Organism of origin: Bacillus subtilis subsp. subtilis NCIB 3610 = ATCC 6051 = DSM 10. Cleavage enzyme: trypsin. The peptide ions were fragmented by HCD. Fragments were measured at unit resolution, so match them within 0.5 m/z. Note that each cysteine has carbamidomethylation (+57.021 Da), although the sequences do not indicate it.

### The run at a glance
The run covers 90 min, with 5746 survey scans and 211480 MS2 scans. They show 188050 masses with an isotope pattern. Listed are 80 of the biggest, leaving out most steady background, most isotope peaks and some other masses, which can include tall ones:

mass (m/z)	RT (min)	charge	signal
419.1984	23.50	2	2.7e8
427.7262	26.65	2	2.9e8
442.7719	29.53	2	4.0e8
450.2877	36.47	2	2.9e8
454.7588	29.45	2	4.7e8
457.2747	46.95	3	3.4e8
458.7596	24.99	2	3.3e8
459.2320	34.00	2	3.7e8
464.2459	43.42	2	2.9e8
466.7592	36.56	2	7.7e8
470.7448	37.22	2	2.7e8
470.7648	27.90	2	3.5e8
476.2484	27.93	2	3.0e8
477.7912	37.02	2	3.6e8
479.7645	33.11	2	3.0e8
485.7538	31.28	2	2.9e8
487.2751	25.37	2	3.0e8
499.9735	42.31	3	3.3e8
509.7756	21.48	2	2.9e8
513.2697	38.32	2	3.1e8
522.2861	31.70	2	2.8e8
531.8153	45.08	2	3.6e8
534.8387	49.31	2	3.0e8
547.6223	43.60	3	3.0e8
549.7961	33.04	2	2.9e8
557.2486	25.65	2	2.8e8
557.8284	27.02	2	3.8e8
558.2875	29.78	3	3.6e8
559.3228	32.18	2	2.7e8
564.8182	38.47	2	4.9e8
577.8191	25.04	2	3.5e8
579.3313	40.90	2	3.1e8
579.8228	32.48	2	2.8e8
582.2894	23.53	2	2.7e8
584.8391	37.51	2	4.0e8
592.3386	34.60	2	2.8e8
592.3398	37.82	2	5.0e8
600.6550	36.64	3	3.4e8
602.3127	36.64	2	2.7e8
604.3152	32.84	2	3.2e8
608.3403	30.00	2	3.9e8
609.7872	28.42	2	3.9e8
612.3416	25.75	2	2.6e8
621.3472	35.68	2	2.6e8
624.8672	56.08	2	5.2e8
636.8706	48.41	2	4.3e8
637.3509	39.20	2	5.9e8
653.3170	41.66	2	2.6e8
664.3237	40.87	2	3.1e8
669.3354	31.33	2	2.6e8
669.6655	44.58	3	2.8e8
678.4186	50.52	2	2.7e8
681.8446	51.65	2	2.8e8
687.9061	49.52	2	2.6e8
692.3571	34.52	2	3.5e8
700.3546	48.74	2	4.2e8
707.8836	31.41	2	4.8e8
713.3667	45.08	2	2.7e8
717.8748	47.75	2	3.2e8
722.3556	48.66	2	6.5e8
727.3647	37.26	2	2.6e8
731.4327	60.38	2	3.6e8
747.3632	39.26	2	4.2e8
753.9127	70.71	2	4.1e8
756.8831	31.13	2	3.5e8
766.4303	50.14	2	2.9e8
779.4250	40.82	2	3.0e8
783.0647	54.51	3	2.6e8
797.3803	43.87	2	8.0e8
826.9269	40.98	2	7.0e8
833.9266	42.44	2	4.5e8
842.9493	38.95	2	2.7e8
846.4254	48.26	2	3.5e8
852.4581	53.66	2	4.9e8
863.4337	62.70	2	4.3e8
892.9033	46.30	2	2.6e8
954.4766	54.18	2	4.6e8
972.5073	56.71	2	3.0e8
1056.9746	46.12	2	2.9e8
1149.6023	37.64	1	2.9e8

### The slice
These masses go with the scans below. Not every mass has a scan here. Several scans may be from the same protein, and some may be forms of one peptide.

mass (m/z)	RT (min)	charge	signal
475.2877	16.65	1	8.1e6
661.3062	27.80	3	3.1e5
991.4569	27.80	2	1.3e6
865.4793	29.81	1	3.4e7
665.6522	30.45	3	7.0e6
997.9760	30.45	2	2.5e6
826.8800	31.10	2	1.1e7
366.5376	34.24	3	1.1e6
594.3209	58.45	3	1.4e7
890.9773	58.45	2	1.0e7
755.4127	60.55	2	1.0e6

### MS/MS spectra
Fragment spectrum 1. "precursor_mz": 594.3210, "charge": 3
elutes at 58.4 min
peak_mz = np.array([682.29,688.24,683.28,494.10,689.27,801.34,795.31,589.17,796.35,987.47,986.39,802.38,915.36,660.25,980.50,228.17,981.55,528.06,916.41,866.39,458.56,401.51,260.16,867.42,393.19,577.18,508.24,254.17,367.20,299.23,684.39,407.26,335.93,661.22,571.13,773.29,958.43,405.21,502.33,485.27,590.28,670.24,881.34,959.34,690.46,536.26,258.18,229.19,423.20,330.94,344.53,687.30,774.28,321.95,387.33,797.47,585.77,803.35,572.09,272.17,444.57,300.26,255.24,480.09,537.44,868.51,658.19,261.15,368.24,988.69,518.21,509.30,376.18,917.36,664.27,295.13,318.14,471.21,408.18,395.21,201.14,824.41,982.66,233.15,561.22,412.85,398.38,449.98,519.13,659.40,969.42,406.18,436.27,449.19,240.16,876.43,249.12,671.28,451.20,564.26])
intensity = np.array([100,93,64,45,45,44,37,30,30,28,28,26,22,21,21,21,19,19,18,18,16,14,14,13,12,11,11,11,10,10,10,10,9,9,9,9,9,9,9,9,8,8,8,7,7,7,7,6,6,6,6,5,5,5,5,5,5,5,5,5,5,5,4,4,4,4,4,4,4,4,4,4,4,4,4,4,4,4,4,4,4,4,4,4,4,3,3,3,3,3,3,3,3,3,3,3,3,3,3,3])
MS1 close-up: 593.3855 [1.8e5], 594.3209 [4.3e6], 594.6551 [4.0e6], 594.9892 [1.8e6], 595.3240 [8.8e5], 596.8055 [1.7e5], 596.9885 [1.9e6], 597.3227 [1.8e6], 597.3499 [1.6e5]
Assignments:
y2	260.16
y3	407.26
y4	508.24
y6	682.29
y7	795.31
y8	866.39
y9	980.50
b5	589.17
b6	688.24
b7	801.34
b8	915.36
b9	986.39
b9++	494.10
y6-H2O	664.27
b5-H2O	571.13
b6-H2O	670.24
a6	660.25
a7	773.29
y3 13C	408.18
y4 13C	509.30
b5 13C	590.28
b6 13C	689.27
b7 13C	802.38
y8 13C	867.42
Proposed peptide: DRTESVLNAISSTFLK
Reliability: 99%
Protein: Teichuronic acid biosynthesis protein TuaF (tuaF, O32269)

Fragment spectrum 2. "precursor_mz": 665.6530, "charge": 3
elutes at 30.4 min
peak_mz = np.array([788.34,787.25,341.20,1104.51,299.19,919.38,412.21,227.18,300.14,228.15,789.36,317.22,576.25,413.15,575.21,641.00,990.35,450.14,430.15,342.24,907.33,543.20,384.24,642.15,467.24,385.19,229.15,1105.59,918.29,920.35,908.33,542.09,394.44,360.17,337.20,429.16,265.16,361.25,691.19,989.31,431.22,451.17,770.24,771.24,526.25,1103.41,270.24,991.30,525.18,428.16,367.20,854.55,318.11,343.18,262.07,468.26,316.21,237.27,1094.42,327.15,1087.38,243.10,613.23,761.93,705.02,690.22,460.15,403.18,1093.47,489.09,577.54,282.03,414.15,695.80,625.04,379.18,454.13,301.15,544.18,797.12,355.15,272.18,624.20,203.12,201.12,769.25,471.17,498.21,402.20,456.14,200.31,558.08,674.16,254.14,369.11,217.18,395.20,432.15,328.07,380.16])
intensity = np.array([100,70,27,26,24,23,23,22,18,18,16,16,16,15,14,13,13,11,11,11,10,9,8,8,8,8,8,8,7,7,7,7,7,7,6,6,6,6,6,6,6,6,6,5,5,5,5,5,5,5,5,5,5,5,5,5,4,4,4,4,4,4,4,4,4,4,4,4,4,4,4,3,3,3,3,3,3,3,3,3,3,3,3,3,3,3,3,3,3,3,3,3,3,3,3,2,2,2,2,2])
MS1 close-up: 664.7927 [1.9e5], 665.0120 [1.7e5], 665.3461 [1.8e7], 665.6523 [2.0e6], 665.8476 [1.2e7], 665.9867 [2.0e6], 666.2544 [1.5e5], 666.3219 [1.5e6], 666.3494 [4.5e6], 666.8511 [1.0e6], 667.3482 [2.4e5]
Assignments:
y2	262.07
y5	576.25
y8	907.33
y10	1093.47
b4	403.18
y15-H2O++ or y15-NH3++	788.34
y8 13C	908.33
Proposed peptide: SSIDALEGESVSEDSKVDK
Reliability: 99%
Protein: Teichuronic acid biosynthesis protein TuaF (tuaF, O32269)

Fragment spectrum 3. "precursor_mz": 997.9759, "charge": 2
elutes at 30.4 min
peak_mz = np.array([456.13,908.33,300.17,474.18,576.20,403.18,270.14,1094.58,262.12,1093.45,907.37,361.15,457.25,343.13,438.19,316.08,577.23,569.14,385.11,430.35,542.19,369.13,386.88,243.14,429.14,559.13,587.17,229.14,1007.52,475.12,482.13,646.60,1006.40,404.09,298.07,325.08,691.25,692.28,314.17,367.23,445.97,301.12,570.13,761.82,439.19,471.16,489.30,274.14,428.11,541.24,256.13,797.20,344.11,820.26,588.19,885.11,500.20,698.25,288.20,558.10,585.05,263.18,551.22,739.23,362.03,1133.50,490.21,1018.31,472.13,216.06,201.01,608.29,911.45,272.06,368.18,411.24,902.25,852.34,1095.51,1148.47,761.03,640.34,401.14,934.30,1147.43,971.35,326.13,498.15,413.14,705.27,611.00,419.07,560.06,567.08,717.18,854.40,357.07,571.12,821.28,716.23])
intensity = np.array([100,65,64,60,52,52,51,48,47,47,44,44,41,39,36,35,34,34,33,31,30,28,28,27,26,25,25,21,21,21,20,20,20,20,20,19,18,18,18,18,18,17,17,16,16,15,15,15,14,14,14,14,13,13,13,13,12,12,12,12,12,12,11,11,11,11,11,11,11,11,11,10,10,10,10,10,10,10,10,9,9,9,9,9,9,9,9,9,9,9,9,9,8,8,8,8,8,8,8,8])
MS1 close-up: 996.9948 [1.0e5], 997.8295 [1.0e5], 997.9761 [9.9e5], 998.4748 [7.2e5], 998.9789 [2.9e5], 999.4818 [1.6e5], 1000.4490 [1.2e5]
The same neutral mass as scan 2, in a different charge state and at about the same time. Recurring here: scan 2's b4, y2, y5, y8 and y10.
Assignments:
y2	262.12
y3	361.15
y4	489.30
y5	576.20
y6	691.25
y7	820.26
y8	907.37
y9	1006.40
y10	1093.45
y12++	640.34
y16++	854.40
b3	288.20
b4	403.18
b5	474.18
b6	587.17
b7	716.23
b3-H2O	270.14
b4-H2O	385.11
b5-H2O	456.13
b6-H2O	569.14
b7-H2O	698.25
b10-H2O	971.35
y3 13C	362.03
b5-H2O 13C	457.25
b5 13C	475.12
b6-H2O 13C	570.13
y7 13C	821.28
Proposed peptide: SSIDALEGESVSEDSKVDK
Reliability: 99%
Protein: Teichuronic acid biosynthesis protein TuaF (tuaF, O32269)

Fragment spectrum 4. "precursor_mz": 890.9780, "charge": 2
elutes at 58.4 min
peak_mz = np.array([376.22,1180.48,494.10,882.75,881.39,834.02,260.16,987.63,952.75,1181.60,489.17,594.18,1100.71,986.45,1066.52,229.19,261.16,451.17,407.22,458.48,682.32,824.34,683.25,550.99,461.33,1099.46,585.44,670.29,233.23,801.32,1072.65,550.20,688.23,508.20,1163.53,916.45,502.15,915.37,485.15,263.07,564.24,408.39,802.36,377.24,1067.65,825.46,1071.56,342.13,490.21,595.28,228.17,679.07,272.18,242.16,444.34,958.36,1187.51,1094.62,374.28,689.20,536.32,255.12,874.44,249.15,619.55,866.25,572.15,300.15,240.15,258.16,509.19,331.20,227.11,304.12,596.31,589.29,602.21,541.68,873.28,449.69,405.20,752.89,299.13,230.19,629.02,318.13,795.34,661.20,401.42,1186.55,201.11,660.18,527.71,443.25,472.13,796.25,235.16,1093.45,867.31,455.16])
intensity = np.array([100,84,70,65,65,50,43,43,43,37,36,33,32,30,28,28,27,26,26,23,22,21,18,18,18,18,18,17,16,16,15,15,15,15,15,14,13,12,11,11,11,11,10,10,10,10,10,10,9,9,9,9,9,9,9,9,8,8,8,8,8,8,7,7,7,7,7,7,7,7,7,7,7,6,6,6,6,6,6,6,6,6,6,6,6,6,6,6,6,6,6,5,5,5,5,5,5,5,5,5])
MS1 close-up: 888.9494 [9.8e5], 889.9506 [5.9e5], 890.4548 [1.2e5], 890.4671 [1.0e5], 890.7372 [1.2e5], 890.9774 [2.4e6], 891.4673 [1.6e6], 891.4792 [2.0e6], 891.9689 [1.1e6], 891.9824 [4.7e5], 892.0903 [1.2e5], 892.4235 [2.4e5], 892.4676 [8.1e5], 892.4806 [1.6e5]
Same neutral mass as scan 1, in a different charge state and at about the same time. The peaks in common include scan 1's b7, b8, b9, y2, y3, y4, y6 and y7.
Assignments:
y2	260.16
y3	407.22
y4	508.20
y6	682.32
y7	795.34
y10	1093.45
b2	272.18
b4	502.15
b5	589.29
b6	688.23
b7	801.32
b8	915.37
b9	986.45
b10	1099.46
b11	1186.55
y2-H2O	242.16
b2-NH3	255.12
b4-NH3	485.15
b5-NH3	572.15
b6-H2O	670.29
a6	660.18
parent-NH3++	882.75
y4 13C	509.19
b6 13C	689.20
b7 13C	802.36
Proposed peptide: DRTESVLNAISSTFLK
Reliability: 99%
Protein: Teichuronic acid biosynthesis protein TuaF (tuaF, O32269)

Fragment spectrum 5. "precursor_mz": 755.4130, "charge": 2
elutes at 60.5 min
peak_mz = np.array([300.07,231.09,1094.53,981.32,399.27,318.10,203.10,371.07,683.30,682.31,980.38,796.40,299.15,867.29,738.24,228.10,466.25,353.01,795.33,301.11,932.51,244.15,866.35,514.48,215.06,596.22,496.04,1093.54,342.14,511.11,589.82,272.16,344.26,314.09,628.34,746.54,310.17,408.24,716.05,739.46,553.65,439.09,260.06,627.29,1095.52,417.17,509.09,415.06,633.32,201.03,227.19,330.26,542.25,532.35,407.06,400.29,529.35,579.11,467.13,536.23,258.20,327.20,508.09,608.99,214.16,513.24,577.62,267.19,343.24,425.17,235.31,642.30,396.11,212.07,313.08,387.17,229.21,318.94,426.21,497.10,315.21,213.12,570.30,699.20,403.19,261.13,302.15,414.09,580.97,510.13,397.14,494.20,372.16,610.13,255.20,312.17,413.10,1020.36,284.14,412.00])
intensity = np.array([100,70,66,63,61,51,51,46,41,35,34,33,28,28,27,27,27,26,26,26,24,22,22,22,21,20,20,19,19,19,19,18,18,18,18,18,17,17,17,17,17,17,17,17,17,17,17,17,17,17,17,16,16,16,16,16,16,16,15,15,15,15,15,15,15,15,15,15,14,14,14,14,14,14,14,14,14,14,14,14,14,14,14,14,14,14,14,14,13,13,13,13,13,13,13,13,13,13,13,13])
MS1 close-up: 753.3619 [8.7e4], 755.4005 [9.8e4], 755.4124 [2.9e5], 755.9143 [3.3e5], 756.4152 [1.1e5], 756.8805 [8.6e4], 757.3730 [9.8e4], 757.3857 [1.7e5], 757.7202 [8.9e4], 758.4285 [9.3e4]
Against scan 1, the neutral mass is about 271.13 Da lighter. The peaks in common include that scan's y2, y3, y4, y6, y7, y8 and y9. Shifted by that mass: that scan's b5 to 318.10 (b3 here), b6 to 417.17 (b4 here).
Assignments:
y2	260.06
y3	407.06
y4	508.09
y6	682.31
y7	795.33
y8	866.35
y9	980.38
y10	1093.54
b2	231.09
b3	318.10
b4	417.17
b3-H2O	300.07
b6-NH3	627.29
a2	203.10
parent-H2O++	746.54
Proposed peptide: TESVLNAISSTFLK
Reliability: 99%
Protein: Teichuronic acid biosynthesis protein TuaF (tuaF, O32269)

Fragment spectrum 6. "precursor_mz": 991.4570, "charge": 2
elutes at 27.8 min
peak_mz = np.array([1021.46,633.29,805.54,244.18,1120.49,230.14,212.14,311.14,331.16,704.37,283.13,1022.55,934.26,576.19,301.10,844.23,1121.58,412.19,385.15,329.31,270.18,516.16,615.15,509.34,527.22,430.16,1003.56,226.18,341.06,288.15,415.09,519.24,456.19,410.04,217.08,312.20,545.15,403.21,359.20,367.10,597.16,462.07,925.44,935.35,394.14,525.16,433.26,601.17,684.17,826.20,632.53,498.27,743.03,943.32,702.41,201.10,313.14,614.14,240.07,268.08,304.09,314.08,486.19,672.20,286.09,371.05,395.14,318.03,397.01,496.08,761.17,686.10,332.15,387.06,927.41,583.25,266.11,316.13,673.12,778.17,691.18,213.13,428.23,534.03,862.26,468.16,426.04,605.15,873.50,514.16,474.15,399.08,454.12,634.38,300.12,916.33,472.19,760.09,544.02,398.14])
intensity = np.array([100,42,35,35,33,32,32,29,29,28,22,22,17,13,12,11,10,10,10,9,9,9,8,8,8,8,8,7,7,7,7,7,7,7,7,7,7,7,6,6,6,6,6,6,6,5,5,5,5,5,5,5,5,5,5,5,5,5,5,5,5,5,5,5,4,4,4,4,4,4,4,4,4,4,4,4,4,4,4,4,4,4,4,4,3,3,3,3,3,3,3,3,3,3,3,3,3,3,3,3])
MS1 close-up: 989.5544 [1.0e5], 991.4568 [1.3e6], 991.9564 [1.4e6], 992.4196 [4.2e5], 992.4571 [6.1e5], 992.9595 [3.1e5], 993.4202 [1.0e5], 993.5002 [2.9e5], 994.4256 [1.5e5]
Assignments:
y2	244.18
y3	331.16
y5	519.24
y6	576.19
y7	633.29
y8	704.37
y9	805.54
y10	934.26
y11	1021.46
y12	1120.49
b3	230.14
b4	329.31
b5	430.16
y2-H2O	226.18
b3-H2O	212.14
b4-H2O	311.14
b5-H2O	412.19
b6-H2O	527.22
b9-H2O	844.23
a4	301.10
y7 13C	634.38
y10 13C	935.35
y11 13C	1022.55
y12 13C	1121.58
Proposed peptide: AASVTDSETVSETAGGGMSPK
Reliability: 99%
Protein: Teichuronic acid biosynthesis protein TuaF (tuaF, O32269)

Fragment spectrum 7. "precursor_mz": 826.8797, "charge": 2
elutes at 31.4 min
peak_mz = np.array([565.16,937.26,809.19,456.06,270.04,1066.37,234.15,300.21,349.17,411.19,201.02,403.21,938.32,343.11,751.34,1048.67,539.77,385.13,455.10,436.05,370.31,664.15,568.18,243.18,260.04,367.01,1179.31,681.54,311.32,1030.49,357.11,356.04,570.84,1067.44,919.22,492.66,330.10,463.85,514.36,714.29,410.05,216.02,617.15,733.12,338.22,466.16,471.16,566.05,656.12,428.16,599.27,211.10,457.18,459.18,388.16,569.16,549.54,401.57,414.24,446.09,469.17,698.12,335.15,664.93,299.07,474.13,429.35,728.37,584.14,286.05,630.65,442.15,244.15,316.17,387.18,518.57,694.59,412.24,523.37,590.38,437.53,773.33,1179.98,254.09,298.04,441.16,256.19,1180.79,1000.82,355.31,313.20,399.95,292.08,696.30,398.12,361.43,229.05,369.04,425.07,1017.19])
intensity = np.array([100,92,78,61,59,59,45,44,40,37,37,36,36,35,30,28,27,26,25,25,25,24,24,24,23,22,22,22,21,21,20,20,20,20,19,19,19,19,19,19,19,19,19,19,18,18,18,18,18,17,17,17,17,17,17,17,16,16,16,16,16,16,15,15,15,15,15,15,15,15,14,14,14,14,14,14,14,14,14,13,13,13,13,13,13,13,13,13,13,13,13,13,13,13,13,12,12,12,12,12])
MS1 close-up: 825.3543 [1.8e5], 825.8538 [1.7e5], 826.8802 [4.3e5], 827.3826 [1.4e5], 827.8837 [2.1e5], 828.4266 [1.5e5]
Compared with scan 2, this peptide measures about 342.19 Da lighter. The peaks in common include scan 2's b4. Shifted by that mass: scan 2's y5 to 234.15 (y2 here), y8 to 565.16 (y5 here), y10 to 751.34 (y7 here).
Assignments:
y2	234.15
y3	349.17
y5	565.16
y6	664.15
y7	751.34
y9	937.26
y9++	469.17
y10	1066.37
y11++	590.38
b4	403.21
b5	474.13
b8	773.33
b3-H2O	270.04
b4-H2O	385.13
a3	260.04
y5 13C	566.05
y9 13C	938.32
y10 13C	1067.44
Proposed peptide: SSIDALEGESVSEDSK
Reliability: 99%
Protein: Teichuronic acid biosynthesis protein TuaF (tuaF, O32269)

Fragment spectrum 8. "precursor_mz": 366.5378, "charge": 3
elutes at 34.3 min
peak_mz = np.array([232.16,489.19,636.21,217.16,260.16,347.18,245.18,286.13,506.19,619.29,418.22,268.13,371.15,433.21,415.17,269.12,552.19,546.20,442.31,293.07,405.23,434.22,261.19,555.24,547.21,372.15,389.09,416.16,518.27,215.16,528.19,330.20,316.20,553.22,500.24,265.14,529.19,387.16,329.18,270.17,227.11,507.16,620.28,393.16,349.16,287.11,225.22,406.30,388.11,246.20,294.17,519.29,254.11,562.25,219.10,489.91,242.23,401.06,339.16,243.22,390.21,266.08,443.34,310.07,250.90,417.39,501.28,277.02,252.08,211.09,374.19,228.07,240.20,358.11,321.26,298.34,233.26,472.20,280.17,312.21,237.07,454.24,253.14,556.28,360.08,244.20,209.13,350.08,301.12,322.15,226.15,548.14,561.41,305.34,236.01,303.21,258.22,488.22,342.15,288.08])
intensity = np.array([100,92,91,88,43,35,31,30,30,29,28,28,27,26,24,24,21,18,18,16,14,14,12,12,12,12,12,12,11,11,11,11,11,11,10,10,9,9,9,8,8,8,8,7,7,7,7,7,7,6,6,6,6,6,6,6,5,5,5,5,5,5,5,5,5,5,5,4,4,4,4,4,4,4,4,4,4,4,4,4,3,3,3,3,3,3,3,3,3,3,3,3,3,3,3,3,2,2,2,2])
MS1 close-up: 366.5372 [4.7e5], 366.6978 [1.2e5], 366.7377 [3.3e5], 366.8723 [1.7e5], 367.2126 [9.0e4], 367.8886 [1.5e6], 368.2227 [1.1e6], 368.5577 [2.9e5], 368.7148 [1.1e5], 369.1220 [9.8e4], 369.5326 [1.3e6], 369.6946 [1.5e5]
Assignments:
y2	260.16
y3	389.09
y4	552.19
b2	286.13
b3	433.21
b3++	217.16
b4	546.20
y3-H2O	371.15
b3-H2O	415.17
a3	405.23
Proposed peptide: ERFLYELK
Reliability: 95%
Protein: Teichuronic acid biosynthesis protein TuaF (tuaF, O32269)

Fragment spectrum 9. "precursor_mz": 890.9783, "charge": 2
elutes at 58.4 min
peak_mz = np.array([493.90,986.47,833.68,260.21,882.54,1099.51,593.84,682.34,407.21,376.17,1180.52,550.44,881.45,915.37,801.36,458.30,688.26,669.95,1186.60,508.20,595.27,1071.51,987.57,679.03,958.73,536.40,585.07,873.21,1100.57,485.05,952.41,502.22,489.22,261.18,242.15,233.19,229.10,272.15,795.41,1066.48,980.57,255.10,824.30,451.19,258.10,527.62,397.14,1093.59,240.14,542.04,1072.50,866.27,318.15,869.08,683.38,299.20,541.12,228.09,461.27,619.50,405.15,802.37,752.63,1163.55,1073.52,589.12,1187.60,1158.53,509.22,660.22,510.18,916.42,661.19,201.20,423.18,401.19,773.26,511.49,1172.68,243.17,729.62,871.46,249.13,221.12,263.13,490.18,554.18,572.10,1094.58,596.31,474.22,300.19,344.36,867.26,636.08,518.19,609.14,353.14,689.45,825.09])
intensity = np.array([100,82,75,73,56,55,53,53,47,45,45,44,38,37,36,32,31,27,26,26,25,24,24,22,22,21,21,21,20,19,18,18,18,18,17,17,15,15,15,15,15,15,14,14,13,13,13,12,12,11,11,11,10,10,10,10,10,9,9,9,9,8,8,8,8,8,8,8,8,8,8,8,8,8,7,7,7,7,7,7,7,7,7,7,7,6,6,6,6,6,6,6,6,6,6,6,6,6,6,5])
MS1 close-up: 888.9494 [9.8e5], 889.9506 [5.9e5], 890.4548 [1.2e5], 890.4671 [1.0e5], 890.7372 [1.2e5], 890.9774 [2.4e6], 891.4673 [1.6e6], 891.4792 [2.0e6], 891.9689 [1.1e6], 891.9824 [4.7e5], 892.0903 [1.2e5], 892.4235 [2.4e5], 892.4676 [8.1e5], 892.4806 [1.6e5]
Same precursor as scan 4 and at about the same time. Shared peaks include scan 4's b10, b11, y2, y3, y4, y6, y7 and y10.
Assignments:
y2	260.21
y3	407.21
y4	508.20
y5	595.27
y6	682.34
y7	795.41
y9	980.57
y10	1093.59
y15++	833.68
b2	272.15
b4	502.22
b5	589.12
b6	688.26
b7	801.36
b8	915.37
b8++	458.30
b9	986.47
b9++	493.90
b10	1099.51
b10++	550.44
b11	1186.60
b11++	593.84
y2-H2O	242.15
b2-NH3	255.10
b4-NH3	485.05
b5-NH3	572.10
a4	474.22
a6	660.22
a10	1071.51
a11	1158.53
y4 13C	509.22
y5 13C	596.31
y6 13C	683.38
b6 13C	689.45
b7 13C	802.37
b8 13C	916.42
b9 13C	987.57
y10 13C	1094.58
b10 13C	1100.57
b11 13C	1187.60
Proposed peptide: DRTESVLNAISSTFLK
Reliability: 99%
Protein: Teichuronic acid biosynthesis protein TuaF (tuaF, O32269)

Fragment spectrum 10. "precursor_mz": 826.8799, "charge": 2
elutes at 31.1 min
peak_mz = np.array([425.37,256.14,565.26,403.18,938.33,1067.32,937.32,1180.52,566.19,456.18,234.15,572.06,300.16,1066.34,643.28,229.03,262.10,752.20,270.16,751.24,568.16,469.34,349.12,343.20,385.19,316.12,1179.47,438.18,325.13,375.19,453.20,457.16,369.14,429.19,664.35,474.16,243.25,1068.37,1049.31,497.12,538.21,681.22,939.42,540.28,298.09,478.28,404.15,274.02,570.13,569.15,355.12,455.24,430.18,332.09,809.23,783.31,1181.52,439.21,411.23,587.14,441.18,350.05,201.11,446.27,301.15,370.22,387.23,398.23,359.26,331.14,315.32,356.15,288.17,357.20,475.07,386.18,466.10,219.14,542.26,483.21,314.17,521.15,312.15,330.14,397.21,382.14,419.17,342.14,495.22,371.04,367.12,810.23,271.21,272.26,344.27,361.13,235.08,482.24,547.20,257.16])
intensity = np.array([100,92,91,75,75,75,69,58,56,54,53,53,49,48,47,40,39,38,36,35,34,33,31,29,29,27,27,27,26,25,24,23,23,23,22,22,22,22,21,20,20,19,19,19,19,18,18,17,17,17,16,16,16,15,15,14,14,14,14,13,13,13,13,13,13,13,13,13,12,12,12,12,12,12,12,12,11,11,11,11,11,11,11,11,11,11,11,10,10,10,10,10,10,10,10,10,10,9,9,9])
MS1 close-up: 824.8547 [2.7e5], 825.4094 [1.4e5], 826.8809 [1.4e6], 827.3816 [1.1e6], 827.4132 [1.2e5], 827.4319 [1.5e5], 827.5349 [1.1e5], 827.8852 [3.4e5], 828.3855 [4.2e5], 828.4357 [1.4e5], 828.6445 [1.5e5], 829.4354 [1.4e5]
The same precursor as scan 7 and at about the same time. Recurring here: scan 7's y2, y3, y5, y6, y7, y9, y9++ and y10.
Assignments:
y2	234.15
y3	349.12
y4	478.28
y5	565.26
y6	664.35
y7	751.24
y9	937.32
y9++	469.34
y10	1066.34
y11	1179.47
b3	288.17
b4	403.18
b5	474.16
b6	587.14
y3-H2O	331.14
y3-NH3	332.09
y5-H2O	547.20
b3-H2O	270.16
b4-H2O	385.19
b5-H2O	456.18
a4	375.19
a5	446.27
b4 13C	404.15
Proposed peptide: SSIDALEGESVSEDSK
Reliability: 99%
Protein: Teichuronic acid biosynthesis protein TuaF (tuaF, O32269)

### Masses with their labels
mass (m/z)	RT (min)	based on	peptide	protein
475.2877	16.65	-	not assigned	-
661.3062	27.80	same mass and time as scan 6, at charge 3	AASVTDSETVSETAGGGMSPK	tuaF
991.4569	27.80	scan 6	AASVTDSETVSETAGGGMSPK	tuaF
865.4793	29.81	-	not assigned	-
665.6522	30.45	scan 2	SSIDALEGESVSEDSKVDK	tuaF
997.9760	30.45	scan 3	SSIDALEGESVSEDSKVDK	tuaF
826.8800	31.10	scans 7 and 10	SSIDALEGESVSEDSK	tuaF
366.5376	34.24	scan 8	ERFLYELK	tuaF
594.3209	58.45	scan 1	DRTESVLNAISSTFLK	tuaF
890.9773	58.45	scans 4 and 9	DRTESVLNAISSTFLK	tuaF
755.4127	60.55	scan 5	TESVLNAISSTFLK	tuaF

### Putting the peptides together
- Scans 1, 2, 3, 4, 5, 6, 7, 8, 9 and 10: 6 peptides of Teichuronic acid biosynthesis protein TuaF (tuaF, O32269). These scans cover residues 114-129, 144-170 and 178-198 of its 226 residues.